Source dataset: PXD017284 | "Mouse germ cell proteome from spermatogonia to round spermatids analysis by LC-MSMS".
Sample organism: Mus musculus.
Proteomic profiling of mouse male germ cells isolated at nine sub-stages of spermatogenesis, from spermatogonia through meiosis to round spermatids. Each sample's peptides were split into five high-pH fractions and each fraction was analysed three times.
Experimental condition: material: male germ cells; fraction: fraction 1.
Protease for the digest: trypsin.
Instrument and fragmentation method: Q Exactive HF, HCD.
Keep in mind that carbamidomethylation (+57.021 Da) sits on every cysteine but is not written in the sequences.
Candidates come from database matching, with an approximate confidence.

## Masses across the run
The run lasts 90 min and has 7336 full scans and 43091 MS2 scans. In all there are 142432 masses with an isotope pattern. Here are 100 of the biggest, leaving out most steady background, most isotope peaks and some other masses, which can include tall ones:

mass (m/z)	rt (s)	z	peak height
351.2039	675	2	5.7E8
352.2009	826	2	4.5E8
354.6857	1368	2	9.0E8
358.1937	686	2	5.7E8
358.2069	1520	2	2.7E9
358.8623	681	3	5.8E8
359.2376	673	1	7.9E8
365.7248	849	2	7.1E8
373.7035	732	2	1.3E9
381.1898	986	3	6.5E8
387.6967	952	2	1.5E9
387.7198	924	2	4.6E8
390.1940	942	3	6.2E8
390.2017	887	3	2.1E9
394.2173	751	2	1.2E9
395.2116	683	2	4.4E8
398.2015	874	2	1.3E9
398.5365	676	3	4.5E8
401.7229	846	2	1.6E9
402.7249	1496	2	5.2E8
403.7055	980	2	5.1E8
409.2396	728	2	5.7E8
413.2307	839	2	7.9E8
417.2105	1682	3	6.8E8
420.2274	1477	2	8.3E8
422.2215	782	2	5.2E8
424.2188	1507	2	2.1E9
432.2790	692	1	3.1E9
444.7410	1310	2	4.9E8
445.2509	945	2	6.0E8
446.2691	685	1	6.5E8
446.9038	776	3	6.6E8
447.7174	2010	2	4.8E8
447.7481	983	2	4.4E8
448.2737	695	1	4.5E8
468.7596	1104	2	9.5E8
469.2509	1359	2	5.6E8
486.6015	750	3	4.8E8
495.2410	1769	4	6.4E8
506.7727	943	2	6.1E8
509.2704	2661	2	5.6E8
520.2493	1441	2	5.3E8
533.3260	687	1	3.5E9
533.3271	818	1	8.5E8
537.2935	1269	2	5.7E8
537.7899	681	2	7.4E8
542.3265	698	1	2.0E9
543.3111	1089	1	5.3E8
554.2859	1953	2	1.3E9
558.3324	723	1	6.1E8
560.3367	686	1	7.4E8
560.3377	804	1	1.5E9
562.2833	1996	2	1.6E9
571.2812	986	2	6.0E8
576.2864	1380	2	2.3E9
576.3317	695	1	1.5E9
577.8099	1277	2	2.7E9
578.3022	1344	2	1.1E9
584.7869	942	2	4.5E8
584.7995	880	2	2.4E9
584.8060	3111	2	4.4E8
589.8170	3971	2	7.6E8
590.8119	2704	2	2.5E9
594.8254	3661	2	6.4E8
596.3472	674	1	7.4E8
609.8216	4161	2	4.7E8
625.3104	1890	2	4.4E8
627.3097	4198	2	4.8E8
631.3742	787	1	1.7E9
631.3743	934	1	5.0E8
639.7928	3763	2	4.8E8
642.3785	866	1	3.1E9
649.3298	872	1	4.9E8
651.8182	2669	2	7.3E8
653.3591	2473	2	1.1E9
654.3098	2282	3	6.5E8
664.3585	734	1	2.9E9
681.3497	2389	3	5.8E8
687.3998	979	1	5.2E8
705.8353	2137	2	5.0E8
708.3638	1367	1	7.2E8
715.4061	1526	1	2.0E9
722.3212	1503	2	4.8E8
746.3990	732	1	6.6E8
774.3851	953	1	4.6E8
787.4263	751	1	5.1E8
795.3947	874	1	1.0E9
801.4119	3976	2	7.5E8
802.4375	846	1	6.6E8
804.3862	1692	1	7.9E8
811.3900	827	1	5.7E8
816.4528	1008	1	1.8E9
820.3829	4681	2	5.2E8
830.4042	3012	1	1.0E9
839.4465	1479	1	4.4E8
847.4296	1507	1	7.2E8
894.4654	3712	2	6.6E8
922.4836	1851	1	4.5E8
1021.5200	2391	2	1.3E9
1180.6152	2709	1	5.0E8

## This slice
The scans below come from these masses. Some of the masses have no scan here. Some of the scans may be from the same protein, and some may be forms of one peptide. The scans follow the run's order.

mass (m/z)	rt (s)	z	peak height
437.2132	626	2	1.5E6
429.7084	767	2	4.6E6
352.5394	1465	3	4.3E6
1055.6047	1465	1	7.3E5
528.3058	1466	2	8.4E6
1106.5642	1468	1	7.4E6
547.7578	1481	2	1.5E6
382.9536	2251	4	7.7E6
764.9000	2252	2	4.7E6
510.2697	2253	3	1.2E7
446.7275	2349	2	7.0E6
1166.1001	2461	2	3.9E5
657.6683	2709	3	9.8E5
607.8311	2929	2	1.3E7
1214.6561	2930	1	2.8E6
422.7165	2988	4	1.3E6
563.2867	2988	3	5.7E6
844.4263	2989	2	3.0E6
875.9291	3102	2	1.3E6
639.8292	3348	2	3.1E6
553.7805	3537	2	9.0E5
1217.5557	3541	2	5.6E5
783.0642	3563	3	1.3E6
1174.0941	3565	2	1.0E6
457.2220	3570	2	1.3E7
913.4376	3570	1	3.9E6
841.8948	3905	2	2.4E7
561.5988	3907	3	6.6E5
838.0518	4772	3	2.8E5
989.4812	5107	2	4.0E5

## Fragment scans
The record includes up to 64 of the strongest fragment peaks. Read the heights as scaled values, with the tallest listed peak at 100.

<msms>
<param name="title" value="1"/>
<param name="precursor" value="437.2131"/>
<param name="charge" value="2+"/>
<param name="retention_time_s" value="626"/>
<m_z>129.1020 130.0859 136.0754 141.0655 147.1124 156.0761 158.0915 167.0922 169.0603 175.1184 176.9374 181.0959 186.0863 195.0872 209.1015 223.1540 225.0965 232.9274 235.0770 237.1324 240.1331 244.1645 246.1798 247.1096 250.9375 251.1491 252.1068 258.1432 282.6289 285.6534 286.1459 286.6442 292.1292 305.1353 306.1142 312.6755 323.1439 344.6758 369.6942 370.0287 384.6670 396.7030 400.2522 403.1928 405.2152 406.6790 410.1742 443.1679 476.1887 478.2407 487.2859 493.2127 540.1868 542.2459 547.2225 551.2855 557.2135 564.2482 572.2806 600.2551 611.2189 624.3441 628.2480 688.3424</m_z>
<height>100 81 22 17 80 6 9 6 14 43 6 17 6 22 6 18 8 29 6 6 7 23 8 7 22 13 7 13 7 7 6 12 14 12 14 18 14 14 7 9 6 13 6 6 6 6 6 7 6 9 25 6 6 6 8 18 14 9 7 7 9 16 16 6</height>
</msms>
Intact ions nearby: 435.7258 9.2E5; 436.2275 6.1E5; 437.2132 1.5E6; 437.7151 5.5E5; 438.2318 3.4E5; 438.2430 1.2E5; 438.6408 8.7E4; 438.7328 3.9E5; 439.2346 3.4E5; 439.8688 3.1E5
Matched peaks: 147.1124: y1 +K | 246.1798: y2 +V | 551.2855: y5 +SM(ox)A | 688.3424: y6 +H | 344.6758: y6(2+) | 186.0863: b2 +AN | 323.1439: b3 +H | 410.1742: b4 +S | 557.2135: b5 +M(ox) | 628.2480: b6 +A | 129.1020: y1-H2O | 130.0859: y1-NH3 | 400.2522: y4-CH4SO | 487.2859: y5-CH4SO | 624.3441: y6-CH4SO | 312.6755: y6-CH4SO(2+) | 169.0603: b2-NH3 | 305.1353: b3-H2O | 306.1142: b3-NH3 | 493.2127: b5-CH4SO | 540.1868: b5-NH3 | 564.2482: b6-CH4SO | 611.2189: b6-NH3 | 158.0915: a2 | 600.2551: a6 | 405.2152: p-CH4SO(2+) | 443.1679: HSM(ox)A internal
Sequence: ANHSM(ox)AVK
How sure: 99%
Also possible: none in contention

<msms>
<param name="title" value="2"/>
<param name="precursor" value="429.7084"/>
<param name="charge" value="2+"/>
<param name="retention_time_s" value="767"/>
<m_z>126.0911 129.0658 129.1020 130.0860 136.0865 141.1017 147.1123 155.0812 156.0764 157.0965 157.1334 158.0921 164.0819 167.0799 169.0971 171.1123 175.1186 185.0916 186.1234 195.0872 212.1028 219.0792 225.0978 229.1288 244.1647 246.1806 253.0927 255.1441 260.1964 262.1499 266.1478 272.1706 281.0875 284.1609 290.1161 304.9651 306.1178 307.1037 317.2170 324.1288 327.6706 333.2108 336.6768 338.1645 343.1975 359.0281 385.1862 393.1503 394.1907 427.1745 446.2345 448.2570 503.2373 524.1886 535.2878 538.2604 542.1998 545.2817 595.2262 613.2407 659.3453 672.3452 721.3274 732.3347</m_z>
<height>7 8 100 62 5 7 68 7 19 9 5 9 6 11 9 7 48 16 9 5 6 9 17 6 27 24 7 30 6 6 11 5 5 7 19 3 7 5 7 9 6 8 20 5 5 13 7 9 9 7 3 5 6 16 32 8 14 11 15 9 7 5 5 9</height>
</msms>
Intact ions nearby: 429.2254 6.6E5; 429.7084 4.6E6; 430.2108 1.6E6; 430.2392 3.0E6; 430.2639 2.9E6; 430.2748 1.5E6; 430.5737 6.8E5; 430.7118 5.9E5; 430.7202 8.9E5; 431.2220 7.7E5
Against scan 1, the neutral mass is about 15.01 Da lighter. Recurring here: that scan's y1 and y2. Shifted by that mass: that scan's b5 to 542.1998, b6 to 613.2407.
Matched peaks: 147.1123: y1 +K | 246.1806: y2 +V | 317.2170: y3 +A | 448.2570: y4 +M | 535.2878: y5 +S | 672.3452: y6 +H | 336.6768: y6(2+) | 394.1907: y7(2+) +N(deam) | 324.1288: b3 +AN(deam)H | 542.1998: b5 +SM | 613.2407: b6 +A | 129.1020: y1-H2O | 130.0860: y1-NH3 | 327.6706: y6-H2O(2+) | 385.1862: y7-H2O(2+) | 306.1178: b3-H2O | 307.1037: b3-NH3 | 393.1503: b4-H2O | 524.1886: b5-H2O | 595.2262: b6-H2O | 290.1161: SMA internal | 427.1745: HSMA internal
Sequence: AN(deam)HSMAVK
How sure: 99%
Also possible: none in contention

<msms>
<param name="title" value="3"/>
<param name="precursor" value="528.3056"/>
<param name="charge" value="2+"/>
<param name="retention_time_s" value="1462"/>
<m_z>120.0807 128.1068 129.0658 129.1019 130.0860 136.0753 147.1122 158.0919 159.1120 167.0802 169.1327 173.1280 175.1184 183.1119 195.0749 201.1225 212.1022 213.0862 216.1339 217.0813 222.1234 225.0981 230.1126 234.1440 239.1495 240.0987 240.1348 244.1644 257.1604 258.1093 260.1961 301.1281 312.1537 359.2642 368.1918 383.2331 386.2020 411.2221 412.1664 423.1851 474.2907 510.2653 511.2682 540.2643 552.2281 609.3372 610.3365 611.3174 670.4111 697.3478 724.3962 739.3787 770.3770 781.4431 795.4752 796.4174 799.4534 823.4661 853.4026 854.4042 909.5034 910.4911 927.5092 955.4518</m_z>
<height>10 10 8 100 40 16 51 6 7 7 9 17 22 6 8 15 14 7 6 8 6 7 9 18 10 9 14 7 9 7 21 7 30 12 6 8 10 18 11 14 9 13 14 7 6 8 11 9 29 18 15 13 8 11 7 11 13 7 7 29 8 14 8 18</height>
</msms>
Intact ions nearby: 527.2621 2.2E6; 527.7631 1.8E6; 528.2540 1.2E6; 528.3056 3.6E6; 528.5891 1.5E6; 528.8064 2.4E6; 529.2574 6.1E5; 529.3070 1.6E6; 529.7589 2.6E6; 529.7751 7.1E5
Matched peaks: 147.1122: y1 +K | 260.1961: y2 +L | 359.2642: y3 +V | 474.2907: y4 +D | 670.4111: y6 +PV | 799.4534: y7 +E | 927.5092: y8 +Q | 257.1604: b2 +KQ | 386.2020: b3 +E | 697.3478: b6 +PVD | 796.4174: b7 +V | 909.5034: b8 +L | 129.1019: y1-H2O | 130.0860: y1-NH3 | 781.4431: y7-H2O | 910.4911: y8-NH3 | 239.1495: b2-H2O | 240.1348: b2-NH3 | 368.1918: b3-H2O | 312.1537: PVD internal | 411.2221: PVDV internal
Sequence: KQEPVDVLK
How sure: 99%
Also possible: none in contention

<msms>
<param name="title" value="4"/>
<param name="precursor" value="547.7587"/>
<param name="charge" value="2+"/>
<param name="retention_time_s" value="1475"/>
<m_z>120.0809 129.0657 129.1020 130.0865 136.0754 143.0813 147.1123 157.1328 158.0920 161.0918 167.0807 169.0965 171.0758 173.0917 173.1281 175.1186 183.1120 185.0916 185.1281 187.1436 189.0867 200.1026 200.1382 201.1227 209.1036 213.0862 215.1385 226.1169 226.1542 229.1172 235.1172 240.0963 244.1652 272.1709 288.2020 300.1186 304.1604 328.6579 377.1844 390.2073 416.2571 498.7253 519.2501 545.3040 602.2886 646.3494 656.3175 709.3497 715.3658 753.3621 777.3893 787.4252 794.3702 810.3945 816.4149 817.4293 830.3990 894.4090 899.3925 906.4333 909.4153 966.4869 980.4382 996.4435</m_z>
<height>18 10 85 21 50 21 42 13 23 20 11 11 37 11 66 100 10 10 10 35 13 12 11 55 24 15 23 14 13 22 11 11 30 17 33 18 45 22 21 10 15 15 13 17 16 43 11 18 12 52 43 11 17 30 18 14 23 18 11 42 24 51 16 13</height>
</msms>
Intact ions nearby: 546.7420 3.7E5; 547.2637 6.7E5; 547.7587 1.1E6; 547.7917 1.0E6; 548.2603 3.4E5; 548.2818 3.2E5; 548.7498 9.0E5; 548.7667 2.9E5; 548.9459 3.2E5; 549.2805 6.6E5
Matched peaks: 175.1186: y1 +R | 288.2020: y2 +L | 416.2571: y3 +Q | 545.3040: y4 +E | 646.3494: y5 +T | 777.3893: y6 +M | 906.4333: y7 +E | 189.0867: b2 +ST | 158.0920: y1-NH3 | 171.0758: b2-H2O | 300.1186: b3-H2O | 161.0918: a2
Sequence: STEMTEQLR
How sure: 99%
Also possible: none in contention

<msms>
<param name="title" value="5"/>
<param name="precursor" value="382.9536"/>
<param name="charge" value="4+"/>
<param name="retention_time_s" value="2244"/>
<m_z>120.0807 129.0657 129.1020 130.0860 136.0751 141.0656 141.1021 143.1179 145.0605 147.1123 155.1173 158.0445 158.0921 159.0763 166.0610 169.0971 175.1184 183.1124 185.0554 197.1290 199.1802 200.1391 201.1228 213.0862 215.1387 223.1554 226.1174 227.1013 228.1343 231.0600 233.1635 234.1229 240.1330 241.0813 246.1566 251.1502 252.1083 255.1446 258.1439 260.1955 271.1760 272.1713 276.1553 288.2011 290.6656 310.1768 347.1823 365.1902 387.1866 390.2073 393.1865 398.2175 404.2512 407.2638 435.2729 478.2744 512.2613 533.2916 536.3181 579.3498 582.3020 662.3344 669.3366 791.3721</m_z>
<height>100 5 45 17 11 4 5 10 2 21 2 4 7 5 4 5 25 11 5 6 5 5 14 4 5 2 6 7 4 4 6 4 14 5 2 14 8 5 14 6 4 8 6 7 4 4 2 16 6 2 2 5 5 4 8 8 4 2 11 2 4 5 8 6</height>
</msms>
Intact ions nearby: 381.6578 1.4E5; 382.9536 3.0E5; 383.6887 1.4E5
Matched peaks: 147.1123: y1 +K | 276.1553: y2 +E | 404.2512: y3 +K | 533.2916: y4 +E | 662.3344: y5 +E | 791.3721: y6 +E | 398.2175: b3 +FLH | 512.2613: b4 +N | 129.1020: y1-H2O | 130.0860: y1-NH3 | 258.1439: y2-H2O | 387.1866: y6-H2O(2+) | 233.1635: a2 | 365.1902: LHN internal | 478.2744: LHNL internal | 120.0807: imm F
Sequence: FLHNLIEEEKEK
How sure: 99%
Also possible: none in contention

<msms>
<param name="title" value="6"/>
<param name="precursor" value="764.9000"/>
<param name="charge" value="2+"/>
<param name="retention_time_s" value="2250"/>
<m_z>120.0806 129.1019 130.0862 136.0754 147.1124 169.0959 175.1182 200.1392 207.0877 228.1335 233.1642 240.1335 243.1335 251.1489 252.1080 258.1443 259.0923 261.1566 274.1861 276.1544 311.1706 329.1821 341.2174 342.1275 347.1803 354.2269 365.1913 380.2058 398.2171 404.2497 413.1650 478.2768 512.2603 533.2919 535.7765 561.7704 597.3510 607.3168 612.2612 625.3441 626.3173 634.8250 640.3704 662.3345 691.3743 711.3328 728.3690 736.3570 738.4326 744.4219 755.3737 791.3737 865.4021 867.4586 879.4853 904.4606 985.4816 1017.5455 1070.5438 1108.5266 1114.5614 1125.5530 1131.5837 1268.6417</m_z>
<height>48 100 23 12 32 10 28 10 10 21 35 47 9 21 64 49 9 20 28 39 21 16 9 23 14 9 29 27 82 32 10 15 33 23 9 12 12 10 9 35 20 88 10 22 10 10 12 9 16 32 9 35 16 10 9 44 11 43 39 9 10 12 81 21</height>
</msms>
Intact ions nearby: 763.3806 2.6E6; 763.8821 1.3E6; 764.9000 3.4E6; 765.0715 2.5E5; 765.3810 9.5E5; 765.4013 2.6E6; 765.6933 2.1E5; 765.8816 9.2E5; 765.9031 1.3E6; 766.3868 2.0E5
The same neutral mass as scan 5, in a different charge state and at about the same time. Shared peaks include that scan's b3, b4, y1, y2, y3, y4, y5 and y6.
Matched peaks: 147.1124: y1 +K | 276.1544: y2 +E | 404.2497: y3 +K | 533.2919: y4 +E | 662.3345: y5 +E | 791.3737: y6 +E | 904.4606: y7 +I | 1017.5455: y8 +L | 1131.5837: y9 +N | 1268.6417: y10 +H | 634.8250: y10(2+) | 691.3743: y11(2+) +L | 261.1566: b2 +FL | 398.2171: b3 +H | 512.2603: b4 +N | 625.3441: b5 +L | 738.4326: b6 +I | 1125.5530: b9 +EEE | 129.1019: y1-H2O | 130.0862: y1-NH3 | 258.1443: y2-H2O | 1114.5614: y9-NH3 | 626.3173: y10-NH3(2+) | 380.2058: b3-H2O | 1108.5266: b9-NH3 | 233.1642: a2 | 597.3510: a5 | 200.1392: NL-CO internal | 228.1335: NL internal | 243.1335: IE internal | 251.1489: LH internal | 252.1080: HN internal | 259.0923: EE internal | 341.2174: NLI internal | 365.1913: LHN internal | 478.2768: LHNL internal | 120.0806: imm F
Sequence: FLHNLIEEEKEK
How sure: 99%
Also possible: none in contention

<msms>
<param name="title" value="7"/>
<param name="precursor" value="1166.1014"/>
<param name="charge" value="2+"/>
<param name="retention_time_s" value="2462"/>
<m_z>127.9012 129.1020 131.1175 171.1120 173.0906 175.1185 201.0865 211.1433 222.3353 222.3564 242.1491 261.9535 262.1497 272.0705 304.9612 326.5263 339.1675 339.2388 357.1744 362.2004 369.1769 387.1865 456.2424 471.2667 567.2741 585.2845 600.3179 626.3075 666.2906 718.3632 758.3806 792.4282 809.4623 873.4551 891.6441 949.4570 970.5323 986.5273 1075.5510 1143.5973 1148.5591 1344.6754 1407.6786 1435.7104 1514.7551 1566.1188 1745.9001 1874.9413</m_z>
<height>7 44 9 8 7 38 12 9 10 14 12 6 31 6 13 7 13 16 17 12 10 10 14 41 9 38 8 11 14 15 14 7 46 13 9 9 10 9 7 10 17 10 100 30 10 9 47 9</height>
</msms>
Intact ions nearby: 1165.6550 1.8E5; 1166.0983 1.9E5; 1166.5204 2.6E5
Matched peaks: 175.1185: y1 +R | 471.2667: y4 +PAQ | 809.4623: y7 +QPI | 1407.6786: y12 | 1745.9001: y15 +PLK | 873.4551: y15(2+) | 1874.9413: y16 +E | 357.1744: b4 | 456.2424: b5 +V | 585.2845: b6 +E | 792.4282: y7-NH3 | 339.1675: b4-H2O | 567.2741: b6-H2O | 171.1120: a2 | 211.1433: PL internal | 339.2388: PLK internal | 387.1865: SAVE internal
Sequence: TPSAVEPLKPQEEDQPIPAQR as its M+1 isotope
How sure: 90%
Also possible: none in contention

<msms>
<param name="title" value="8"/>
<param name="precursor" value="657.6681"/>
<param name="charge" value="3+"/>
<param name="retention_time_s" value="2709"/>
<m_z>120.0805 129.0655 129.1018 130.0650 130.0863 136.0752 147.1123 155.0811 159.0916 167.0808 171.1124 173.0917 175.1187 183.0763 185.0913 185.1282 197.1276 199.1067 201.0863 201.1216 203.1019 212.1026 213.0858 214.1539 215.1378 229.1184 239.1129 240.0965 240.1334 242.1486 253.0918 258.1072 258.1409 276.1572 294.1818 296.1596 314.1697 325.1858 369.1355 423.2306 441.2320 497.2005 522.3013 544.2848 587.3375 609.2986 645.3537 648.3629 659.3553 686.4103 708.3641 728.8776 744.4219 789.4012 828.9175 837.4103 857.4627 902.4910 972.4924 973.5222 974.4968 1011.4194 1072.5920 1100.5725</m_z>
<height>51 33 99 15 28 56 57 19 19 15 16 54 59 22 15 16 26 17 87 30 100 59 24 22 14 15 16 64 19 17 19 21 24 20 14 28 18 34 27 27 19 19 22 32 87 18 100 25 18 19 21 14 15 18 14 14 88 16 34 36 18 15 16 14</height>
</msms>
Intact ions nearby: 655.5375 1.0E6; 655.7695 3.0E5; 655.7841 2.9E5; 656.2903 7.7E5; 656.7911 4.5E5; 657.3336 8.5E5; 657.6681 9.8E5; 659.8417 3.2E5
Matched peaks: 175.1187: y1 +R | 423.2306: y3 +FT | 522.3013: y4 +V | 659.3553: y5 +H | 857.4627: y7 +PT | 972.4924: y8 +D | 1100.5725: y9 +K | 728.8776: y12(2+) +VEQ | 828.9175: y14(2+) +AE | 201.0863: b2 +EA | 314.1697: b3 +I | 183.0763: b2-H2O | 296.1596: b3-H2O | 173.0917: a2 | 120.0805: imm F
Sequence: EAIAEVEQKDPTHVFTR as its M+1 isotope
How sure: 99%
Also possible: none in contention

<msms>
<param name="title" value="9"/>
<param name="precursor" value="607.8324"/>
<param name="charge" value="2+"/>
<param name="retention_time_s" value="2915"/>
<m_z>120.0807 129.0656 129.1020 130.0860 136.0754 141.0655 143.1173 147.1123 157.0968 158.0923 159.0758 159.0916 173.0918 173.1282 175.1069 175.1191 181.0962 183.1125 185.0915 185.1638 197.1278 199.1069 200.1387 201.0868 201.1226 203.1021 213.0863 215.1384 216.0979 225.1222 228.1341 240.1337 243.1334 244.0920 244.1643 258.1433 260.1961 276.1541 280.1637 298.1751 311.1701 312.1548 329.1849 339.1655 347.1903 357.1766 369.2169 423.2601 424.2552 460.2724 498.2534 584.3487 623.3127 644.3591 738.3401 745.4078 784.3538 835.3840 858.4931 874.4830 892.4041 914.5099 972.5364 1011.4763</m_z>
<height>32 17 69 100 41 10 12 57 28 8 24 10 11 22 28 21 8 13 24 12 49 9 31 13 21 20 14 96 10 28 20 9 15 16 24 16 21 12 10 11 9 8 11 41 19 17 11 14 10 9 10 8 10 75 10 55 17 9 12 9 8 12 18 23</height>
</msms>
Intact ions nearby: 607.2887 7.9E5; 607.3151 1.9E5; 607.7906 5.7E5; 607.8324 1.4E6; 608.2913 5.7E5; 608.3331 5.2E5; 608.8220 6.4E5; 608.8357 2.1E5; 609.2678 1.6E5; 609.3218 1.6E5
Matched peaks: 147.1123: y1 +K | 276.1541: y2 +E | 347.1903: y3 +A | 460.2724: y4 +L | 644.3591: y6 +PS | 745.4078: y7 +T | 858.4931: y8 +I | 972.5364: y9 +N | 243.1334: b2 +EI | 357.1766: b3 +N | 129.1020: y1-H2O | 130.0860: y1-NH3 | 258.1433: y2-H2O | 225.1222: b2-H2O | 339.1655: b3-H2O | 215.1384: a2 | 329.1849: a3 | 157.0968: PS-CO internal | 173.0918: AE-CO internal | 173.1282: SL-CO internal | 181.0962: TP-H2O internal | 183.1125: SL-H2O internal | 185.0915: PS internal | 199.1069: TP internal | 200.1387: IN-CO internal | 201.0868: AE internal | 201.1226: SL internal | 228.1341: IN internal | 280.1637: PSL-H2O internal | 298.1751: PSL internal | 498.2534: PSLAE internal
Sequence: EINITPSLAEK
How sure: 99%
Also possible: none in contention

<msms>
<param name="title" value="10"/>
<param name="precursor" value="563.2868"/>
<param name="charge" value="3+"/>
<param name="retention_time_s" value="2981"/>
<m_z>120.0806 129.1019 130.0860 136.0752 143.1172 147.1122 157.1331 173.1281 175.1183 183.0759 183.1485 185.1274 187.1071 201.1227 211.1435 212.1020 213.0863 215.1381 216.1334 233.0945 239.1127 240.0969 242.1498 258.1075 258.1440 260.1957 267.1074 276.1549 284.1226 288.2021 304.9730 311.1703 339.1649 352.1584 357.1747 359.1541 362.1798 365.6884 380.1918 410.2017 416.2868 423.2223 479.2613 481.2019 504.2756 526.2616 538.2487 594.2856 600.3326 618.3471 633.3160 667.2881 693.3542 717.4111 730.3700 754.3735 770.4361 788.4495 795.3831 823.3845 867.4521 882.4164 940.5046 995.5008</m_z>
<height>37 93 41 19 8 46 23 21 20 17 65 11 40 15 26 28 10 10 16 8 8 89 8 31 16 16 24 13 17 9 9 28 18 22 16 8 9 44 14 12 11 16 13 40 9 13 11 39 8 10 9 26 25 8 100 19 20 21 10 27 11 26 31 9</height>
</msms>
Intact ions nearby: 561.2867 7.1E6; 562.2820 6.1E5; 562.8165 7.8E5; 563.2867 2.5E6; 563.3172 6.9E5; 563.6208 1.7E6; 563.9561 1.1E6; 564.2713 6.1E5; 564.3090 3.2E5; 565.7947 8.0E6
Matched peaks: 147.1122: y1 +K | 276.1549: y2 +E | 423.2223: y3 +F | 538.2487: y4 +D | 667.2881: y5 +E | 795.3831: y6 +K | 882.4164: y7 +S | 995.5008: y8 +L | 352.1584: b3 +DVH | 481.2019: b4 +E | 594.2856: b5 +L | 693.3542: b6 +V | 633.3160: b11(2+) | 129.1019: y1-H2O | 130.0860: y1-NH3 | 258.1440: y2-H2O | 187.1071: a2 | 362.1798: HEL-H2O internal | 380.1918: HEL internal | 479.2613: VHEL internal | 120.0806: imm F
Sequence: DVHELVLSKEDFEK
How sure: 99%
Also possible: none in contention

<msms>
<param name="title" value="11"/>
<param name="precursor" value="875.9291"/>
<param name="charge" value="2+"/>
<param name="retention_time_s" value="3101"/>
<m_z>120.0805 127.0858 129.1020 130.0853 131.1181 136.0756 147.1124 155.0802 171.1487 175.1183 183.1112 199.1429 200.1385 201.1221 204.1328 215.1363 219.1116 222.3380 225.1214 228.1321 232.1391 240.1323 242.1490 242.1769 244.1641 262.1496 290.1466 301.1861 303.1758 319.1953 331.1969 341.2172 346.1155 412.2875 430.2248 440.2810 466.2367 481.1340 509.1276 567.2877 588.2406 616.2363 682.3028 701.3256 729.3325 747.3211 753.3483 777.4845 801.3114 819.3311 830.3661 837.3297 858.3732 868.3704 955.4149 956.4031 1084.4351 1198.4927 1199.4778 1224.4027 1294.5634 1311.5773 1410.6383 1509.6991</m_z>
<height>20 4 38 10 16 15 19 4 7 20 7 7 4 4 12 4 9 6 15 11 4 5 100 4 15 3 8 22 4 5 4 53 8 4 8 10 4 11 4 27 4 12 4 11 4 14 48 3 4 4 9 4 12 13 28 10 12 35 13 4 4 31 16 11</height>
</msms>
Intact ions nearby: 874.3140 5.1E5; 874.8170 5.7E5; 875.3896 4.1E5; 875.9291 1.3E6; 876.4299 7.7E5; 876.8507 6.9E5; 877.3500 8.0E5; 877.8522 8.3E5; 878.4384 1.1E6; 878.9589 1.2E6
Matched peaks: 175.1183: y1 +R | 232.1391: y2 +G | 303.1758: y3 +A | 466.2367: y4 +Y | 567.2877: y5 +T | 682.3028: y6 +D | 753.3483: y7 +A | 868.3704: y8 +N(deam) | 955.4149: y9 +S | 1084.4351: y10 +E | 1198.4927: y11 +N | 1311.5773: y12 +L | 1410.6383: y13 +V | 1509.6991: y14 +V | 242.1490: b2 +LQ | 341.2172: b3 +V | 440.2810: b4 +V | 1294.5634: y12-NH3 | 225.1214: b2-NH3 | 412.2875: a4 | 171.1487: VV-CO internal | 199.1429: VV internal | 200.1385: QV-CO internal | 228.1321: QV internal | 136.0756: imm Y
Sequence: LQVVLNESN(deam)ADTYAGR
How sure: 99%
Also possible: none in contention

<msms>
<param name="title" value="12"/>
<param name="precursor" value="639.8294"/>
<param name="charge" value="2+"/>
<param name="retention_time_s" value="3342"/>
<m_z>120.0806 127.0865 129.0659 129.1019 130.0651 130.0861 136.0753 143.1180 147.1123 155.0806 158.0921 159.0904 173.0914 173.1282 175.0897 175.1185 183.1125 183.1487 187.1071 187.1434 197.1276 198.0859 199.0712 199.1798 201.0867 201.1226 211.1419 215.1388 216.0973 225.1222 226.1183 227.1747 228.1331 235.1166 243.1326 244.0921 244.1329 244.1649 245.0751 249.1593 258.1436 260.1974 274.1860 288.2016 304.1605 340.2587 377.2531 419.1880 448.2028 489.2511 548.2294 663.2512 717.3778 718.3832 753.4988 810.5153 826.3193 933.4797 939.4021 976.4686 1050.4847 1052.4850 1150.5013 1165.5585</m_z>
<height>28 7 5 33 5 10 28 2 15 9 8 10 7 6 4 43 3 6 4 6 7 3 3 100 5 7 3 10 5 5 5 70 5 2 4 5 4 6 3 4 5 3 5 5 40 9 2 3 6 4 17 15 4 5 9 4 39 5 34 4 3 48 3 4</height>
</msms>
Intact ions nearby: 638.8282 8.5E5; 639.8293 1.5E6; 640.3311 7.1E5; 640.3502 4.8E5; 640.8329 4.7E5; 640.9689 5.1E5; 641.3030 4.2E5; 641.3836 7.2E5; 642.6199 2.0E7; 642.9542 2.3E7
Matched peaks: 175.1185: y1 +R | 304.1605: y2 +E | 419.1880: y3 +D | 548.2294: y4 +E | 663.2512: y5 +D | 826.3193: y6 +Y | 939.4021: y7 +L | 1052.4850: y8 +I | 227.1747: b2 +II | 340.2587: b3 +I | 158.0921: y1-NH3 | 199.1798: a2 | 245.0751: DE internal | 136.0753: imm Y
Sequence: IIILYDEDER
How sure: 99%
Also possible: none in contention

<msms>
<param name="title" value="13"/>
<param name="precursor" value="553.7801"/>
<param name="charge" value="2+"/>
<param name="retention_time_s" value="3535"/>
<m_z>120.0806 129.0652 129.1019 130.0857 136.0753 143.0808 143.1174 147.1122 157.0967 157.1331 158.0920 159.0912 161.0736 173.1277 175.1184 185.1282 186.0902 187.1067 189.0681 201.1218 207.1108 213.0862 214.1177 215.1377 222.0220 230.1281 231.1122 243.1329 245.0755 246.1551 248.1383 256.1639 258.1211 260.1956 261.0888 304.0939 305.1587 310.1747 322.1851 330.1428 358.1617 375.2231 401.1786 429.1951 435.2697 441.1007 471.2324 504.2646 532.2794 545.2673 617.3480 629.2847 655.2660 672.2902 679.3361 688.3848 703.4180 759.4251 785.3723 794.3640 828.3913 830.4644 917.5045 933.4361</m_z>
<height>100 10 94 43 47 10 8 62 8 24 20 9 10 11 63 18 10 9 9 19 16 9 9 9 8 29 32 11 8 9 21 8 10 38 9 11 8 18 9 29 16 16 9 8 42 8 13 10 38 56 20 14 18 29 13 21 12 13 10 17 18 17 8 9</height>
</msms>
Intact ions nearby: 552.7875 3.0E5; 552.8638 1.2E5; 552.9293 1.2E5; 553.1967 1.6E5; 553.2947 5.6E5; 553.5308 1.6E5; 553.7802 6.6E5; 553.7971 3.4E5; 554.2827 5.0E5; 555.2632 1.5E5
Matched peaks: 175.1184: y1 +R | 322.1851: y2 +F | 435.2697: y3 +L | 679.3361: y5 +ED | 794.3640: y6 +D | 157.0967: b1 +(carb)-L | 672.2902: b5 | 785.3723: b6 +L | 158.0920: y1-NH3 | 305.1587: y2-NH3 | 532.2794: y4-H2O | 933.4361: y7-NH3 | 655.2660: b5-NH3 | 129.1019: a1 | 545.2673: p-NH3(2+) | 245.0755: DE internal | 358.1617: EDL internal | 401.1786: RDE internal | 120.0806: imm F
Sequence: (carb)-LRDEDLFR
How sure: 85%
Also possible: another sequence or form, probability 15%

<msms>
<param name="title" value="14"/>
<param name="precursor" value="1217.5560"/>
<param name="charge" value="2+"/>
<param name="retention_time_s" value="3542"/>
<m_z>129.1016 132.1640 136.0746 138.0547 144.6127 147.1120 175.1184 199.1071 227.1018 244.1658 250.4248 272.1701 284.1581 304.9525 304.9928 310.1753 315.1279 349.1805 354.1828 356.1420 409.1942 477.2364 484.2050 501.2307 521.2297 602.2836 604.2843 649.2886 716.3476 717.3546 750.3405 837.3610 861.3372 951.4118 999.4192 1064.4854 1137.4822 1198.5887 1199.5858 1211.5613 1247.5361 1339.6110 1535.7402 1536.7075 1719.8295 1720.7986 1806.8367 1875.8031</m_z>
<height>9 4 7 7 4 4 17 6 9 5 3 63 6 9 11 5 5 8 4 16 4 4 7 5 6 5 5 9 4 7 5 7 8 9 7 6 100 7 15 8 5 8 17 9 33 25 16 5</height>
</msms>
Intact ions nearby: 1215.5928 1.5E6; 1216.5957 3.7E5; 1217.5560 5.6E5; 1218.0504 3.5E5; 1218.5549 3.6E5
Matched peaks: 175.1184: y1 +R | 349.1805: y3 +SS | 521.2297: y5 +GD | 649.2886: y7 +GA | 750.3405: y8 +T | 837.3610: y9 +S | 951.4118: y10 +N | 1064.4854: y11 +I | 1211.5613: y12 +F | 1339.6110: y13 +Q | 1535.7402: y15 +PV | 1719.8295: y17 +PS | 1806.8367: y18 +S | 284.1581: SPV internal | 356.1420: PEE internal | 484.2050: PEEQ internal
Sequence: GSPEEQSPSPVQFINSTGAGDSSR
How sure: 99%
Also possible: none in contention

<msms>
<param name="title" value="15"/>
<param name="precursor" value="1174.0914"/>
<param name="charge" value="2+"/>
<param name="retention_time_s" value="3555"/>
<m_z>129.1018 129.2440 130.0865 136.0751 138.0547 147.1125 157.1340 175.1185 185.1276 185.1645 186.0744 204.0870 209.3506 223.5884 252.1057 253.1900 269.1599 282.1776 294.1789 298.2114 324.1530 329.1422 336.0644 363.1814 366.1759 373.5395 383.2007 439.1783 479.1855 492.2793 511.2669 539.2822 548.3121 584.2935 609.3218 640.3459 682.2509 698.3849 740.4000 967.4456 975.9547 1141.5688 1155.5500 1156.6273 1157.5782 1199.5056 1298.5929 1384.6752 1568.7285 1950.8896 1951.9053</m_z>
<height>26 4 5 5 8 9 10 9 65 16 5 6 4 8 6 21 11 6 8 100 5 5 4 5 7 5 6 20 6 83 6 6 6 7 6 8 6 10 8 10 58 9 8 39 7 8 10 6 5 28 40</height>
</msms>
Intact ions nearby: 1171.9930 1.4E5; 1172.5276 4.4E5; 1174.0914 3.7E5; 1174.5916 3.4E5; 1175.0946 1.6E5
Matched peaks: 269.1599: y2 +HL | 383.2007: y3 +N | 511.2669: y4 +Q | 1141.5688: y11 | 1384.6752: y14 +GSV | 1950.8896: y19 | 975.9547: y19(2+) | 185.1276: b2 +AL | 298.2114: b3 +I | 366.1759: y3-NH3 | 967.4456: y19-NH3(2+) | 157.1340: a2 | 252.1057: NH internal | 294.1789: VPP internal | 324.1530: PPE internal | 439.1783: PPED internal | 1951.9053: y19 13C
Sequence: ALIVPPEDQGSVSSTNVAAQNHL
How sure: 90%
Also possible: none in contention

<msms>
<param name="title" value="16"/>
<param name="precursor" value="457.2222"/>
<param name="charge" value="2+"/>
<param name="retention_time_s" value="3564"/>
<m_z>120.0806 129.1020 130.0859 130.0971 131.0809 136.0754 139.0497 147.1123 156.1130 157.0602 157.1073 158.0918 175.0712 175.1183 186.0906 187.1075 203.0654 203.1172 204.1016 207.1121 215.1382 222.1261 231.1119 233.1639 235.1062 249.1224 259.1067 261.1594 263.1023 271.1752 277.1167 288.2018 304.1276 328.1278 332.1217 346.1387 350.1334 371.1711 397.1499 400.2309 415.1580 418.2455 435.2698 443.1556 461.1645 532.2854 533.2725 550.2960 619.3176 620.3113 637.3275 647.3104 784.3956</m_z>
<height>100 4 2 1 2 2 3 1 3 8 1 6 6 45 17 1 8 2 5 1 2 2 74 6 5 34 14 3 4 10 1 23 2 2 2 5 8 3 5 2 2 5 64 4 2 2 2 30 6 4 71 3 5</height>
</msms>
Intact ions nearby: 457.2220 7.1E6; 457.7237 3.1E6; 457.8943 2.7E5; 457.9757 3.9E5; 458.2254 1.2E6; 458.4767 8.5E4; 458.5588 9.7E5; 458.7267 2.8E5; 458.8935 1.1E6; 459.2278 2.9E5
Matched peaks: 175.1183: y1 +R | 288.2018: y2 +L | 435.2698: y3 +F | 550.2960: y4 +D | 637.3275: y5 +S | 784.3956: y6 +F | 277.1167: b2 +EF | 157.1073: y1-H2O | 158.0918: y1-NH3 | 271.1752: y2-NH3 | 418.2455: y3-NH3 | 532.2854: y4-H2O | 533.2725: y4-NH3 | 619.3176: y5-H2O | 259.1067: b2-H2O | 346.1387: b3-H2O | 461.1645: b4-H2O | 249.1224: a2 | 175.0712: SD-CO internal | 203.0654: SD internal | 207.1121: FS-CO internal | 233.1639: FL-CO internal | 235.1062: FS internal | 261.1594: FL internal | 263.1023: DF internal | 332.1217: FSD-H2O internal | 350.1334: FSD internal | 120.0806: imm F
Sequence: EFSDFLR
How sure: 99%
Also possible: none in contention

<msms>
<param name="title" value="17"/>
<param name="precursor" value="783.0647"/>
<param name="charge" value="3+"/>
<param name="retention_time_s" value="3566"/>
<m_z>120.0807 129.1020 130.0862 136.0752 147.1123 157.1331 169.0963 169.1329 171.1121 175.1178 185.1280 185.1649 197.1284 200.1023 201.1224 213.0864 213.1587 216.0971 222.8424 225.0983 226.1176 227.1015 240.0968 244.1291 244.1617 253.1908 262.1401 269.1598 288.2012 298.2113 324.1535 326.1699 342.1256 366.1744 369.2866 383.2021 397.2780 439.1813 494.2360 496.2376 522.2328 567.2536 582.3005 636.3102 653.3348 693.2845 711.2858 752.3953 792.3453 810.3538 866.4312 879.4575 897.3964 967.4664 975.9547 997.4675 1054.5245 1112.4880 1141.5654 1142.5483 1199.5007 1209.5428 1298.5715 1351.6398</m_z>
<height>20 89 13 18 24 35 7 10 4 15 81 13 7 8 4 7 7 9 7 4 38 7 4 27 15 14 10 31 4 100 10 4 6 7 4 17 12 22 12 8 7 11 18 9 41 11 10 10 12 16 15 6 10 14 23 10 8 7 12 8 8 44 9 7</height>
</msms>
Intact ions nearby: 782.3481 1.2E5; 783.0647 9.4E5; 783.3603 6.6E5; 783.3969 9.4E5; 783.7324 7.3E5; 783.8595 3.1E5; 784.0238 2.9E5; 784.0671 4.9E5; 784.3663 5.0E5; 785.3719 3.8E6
Same neutral mass as scan 15, at another charge and at about the same time. Shared peaks include scan 15's b2, b3, y2, y3, y11 and y19(2+).
Matched peaks: 269.1598: y2 +HL | 383.2021: y3 +N | 582.3005: y5 +AQ | 653.3348: y6 +A | 752.3953: y7 +V | 1054.5245: y10 +STN | 1141.5654: y11 +S | 975.9547: y19(2+) | 185.1280: b2 +AL | 298.2113: b3 +I | 397.2780: b4 +V | 366.1744: y3-NH3 | 494.2360: y4-NH3 | 636.3102: y6-NH3 | 157.1331: a2 | 369.2866: a4 | 169.1329: VP-CO internal | 171.1121: VA internal | 185.1649: IV-CO internal | 197.1284: VP internal | 200.1023: AQ internal | 213.1587: IV internal | 216.0971: TN internal | 226.1176: GSV-H2O internal | 227.1015: PE internal | 244.1291: GSV internal | 324.1535: PPE internal | 342.1256: PED internal | 439.1813: PPED internal
Sequence: ALIVPPEDQGSVSSTNVAAQNHL
How sure: 99%
Also possible: none in contention

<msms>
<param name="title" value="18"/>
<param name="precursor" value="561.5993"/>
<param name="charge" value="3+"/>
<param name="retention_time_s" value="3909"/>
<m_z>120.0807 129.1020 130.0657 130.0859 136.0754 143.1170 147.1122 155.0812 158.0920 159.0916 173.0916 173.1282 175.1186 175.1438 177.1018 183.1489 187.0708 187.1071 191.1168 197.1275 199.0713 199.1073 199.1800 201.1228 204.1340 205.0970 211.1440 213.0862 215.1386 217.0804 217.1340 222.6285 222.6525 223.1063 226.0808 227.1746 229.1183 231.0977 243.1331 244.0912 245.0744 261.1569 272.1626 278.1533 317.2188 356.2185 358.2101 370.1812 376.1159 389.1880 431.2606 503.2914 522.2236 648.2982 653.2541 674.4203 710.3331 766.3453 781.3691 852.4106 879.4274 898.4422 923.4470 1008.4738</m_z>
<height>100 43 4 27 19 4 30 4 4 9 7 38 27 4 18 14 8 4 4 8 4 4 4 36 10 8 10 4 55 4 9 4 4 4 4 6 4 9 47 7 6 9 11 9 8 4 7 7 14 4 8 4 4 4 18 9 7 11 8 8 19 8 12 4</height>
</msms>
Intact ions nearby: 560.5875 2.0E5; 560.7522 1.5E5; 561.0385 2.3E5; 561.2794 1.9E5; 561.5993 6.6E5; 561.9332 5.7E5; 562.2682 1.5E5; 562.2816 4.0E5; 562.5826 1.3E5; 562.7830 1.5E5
Matched peaks: 147.1122: y1 +K | 204.1340: y2 +G | 317.2188: y3 +I | 674.4203: y6 +PLF | 205.0970: b2 +GF | 129.1020: y1-H2O | 130.0859: y1-NH3 | 187.1071: y2-NH3 | 177.1018: a2 | 358.2101: PLF internal | 120.0807: imm F
Sequence: GFNEEDTDTPLFIGK
How sure: 90%
Also possible: none in contention

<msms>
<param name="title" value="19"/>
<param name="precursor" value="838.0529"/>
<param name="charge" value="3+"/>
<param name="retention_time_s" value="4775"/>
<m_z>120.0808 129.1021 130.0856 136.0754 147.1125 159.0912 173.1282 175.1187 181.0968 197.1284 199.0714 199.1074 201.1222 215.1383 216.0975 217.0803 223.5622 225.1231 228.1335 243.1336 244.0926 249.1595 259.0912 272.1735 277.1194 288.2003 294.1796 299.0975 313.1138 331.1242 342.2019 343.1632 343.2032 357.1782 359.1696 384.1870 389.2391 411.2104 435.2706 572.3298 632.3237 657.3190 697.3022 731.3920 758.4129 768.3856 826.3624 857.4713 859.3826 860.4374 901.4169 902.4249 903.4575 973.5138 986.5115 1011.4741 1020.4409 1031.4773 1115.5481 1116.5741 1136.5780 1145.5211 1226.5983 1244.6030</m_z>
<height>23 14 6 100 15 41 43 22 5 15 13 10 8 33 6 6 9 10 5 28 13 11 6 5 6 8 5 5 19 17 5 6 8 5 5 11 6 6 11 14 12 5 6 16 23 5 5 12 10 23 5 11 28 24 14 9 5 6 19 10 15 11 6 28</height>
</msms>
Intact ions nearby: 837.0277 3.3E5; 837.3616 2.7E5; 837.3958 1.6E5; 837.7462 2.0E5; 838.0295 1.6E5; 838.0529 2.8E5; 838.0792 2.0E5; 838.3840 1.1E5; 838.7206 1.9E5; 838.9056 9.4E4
Matched peaks: 147.1125: y1 +K | 294.1796: y2 +F | 657.3190: y5 +SFE | 859.3826: y7 +SD | 1031.4773: y9 +TA | 1145.5211: y10 +N | 243.1336: b2 +EI | 129.1021: y1-H2O | 130.0856: y1-NH3 | 225.1231: b2-H2O | 215.1383: a2 | 343.2032: a3 | 357.1782: IQD internal | 120.0808: imm F | 136.0754: imm Y
Sequence: EIQDDM(ox)QTLYINTASDSFEFK as its M+1 isotope
How sure: 70%
Also possible: another sequence or form, probability 30%

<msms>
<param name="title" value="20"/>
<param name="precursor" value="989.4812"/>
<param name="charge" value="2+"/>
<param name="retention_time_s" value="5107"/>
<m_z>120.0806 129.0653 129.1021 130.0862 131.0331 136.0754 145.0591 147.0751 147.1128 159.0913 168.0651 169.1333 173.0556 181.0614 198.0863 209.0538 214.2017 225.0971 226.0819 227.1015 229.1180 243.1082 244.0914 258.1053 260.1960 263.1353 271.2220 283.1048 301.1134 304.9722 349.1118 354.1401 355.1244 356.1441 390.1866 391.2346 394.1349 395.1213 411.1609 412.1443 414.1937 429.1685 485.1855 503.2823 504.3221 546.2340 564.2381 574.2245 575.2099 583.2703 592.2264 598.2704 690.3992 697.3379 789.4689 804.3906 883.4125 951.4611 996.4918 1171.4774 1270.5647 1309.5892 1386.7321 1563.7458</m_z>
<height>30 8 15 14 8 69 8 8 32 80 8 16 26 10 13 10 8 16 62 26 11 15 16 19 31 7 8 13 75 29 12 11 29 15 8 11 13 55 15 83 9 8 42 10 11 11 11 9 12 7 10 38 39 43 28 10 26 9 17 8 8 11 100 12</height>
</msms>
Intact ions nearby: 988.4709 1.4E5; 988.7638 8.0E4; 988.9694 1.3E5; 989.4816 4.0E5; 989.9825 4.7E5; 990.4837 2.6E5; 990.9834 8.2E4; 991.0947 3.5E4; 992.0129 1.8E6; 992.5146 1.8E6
Matched peaks: 147.1128: y1 +K | 260.1960: y2 +I | 391.2346: y3 +M | 504.3221: y4 +L | 690.3992: y5 +W | 789.4689: y6 +V | 1386.7321: y11 | 243.1082: b2 +QN | 429.1685: b4 +EG | 592.2264: b5 +Y | 129.1021: y1-H2O | 130.0862: y1-NH3 | 225.0971: b2-H2O | 226.0819: b2-NH3 | 354.1401: b3-H2O | 355.1244: b3-NH3 | 411.1609: b4-H2O | 412.1443: b4-NH3 | 574.2245: b5-H2O | 575.2099: b5-NH3 | 1171.4774: b10-H2O | 1270.5647: b11-H2O | 564.2381: a5 | 227.1015: PE internal | 244.0914: NE internal | 283.1048: NEG-H2O internal | 301.1134: NEG internal | 356.1441: PEE internal | 485.1855: PEEE internal | 598.2704: PEEEI internal | 697.3379: PEEEIV internal | 136.0754: imm Y | 159.0913: imm W
Sequence: QNEGYPEEEIVWLMIK
How sure: 99%
Also possible: none in contention

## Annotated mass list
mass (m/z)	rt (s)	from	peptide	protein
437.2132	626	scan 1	ANHSM(ox)AVK	Tex30
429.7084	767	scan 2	AN(deam)HSMAVK	Tex30
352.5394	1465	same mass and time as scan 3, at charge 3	KQEPVDVLK	Tex11
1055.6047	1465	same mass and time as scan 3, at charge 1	KQEPVDVLK	Tex11
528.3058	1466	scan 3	KQEPVDVLK	Tex11
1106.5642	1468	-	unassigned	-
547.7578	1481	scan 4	STEMTEQLR	Tex11
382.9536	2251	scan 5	FLHNLIEEEKEK	Smchd1
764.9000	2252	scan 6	FLHNLIEEEKEK	Smchd1
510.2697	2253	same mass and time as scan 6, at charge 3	FLHNLIEEEKEK	Smchd1
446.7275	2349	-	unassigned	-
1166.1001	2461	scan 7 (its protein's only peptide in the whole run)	TPSAVEPLKPQEEDQPIPAQR as its M+1 isotope	Nek4 (rests on one peptide)
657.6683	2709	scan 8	EAIAEVEQKDPTHVFTR as its M+1 isotope	Tex11
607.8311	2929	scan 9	EINITPSLAEK	Smchd1
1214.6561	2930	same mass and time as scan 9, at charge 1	EINITPSLAEK	Smchd1
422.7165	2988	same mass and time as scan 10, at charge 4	DVHELVLSKEDFEK	Smchd1
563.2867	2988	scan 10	DVHELVLSKEDFEK	Smchd1
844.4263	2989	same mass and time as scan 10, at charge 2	DVHELVLSKEDFEK	Smchd1
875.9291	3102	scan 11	LQVVLNESN(deam)ADTYAGR	Smchd1
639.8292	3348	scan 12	IIILYDEDER	Cep41
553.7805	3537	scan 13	(carb)-LRDEDLFR	Tex30
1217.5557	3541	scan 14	GSPEEQSPSPVQFINSTGAGDSSR	Cep41
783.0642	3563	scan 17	ALIVPPEDQGSVSSTNVAAQNHL	Tex11
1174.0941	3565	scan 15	ALIVPPEDQGSVSSTNVAAQNHL	Tex11
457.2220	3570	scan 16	EFSDFLR	Smchd1
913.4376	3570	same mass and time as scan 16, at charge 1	EFSDFLR	Smchd1
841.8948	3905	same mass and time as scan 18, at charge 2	GFNEEDTDTPLFIGK	Smchd1
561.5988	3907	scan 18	GFNEEDTDTPLFIGK	Smchd1
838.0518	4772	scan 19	EIQDDM(ox)QTLYINTASDSFEFK as its M+1 isotope (uncertain)	Smchd1, if the peptide is right
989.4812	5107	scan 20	QNEGYPEEEIVWLMIK	Tex11

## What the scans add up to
- Scans 1, 2 and 13: 2 peptides of Testis-expressed protein 30 (Tex30, Q3TUU5). These scans cover residues 143-150 and 190-197 of its 225 residues.
- Scans 3, 4, 8, 15, 17 and 20: 5 peptides of Testis-expressed protein 11 (Tex11, Q14AT2). These scans cover residues 464-480, 791-799, 840-855 and 916-947 of its 947 residues.
- Scans 5, 6, 9, 10, 11, 16 and 18: 6 peptides of Structural maintenance of chromosomes flexible hinge domain-containing protein 1 (Smchd1, Q6P5D8). These scans cover residues 261-274, 305-316, 792-807, 1081-1091, 1241-1247 and 1544-1558 of its 2007 residues. Scan 19 may belong here too.
- Scans 12 and 14: 2 peptides of Centrosomal protein of 41 kDa (Cep41, Q99NF3). These scans cover residues 113-136 and 221-230 of its 373 residues.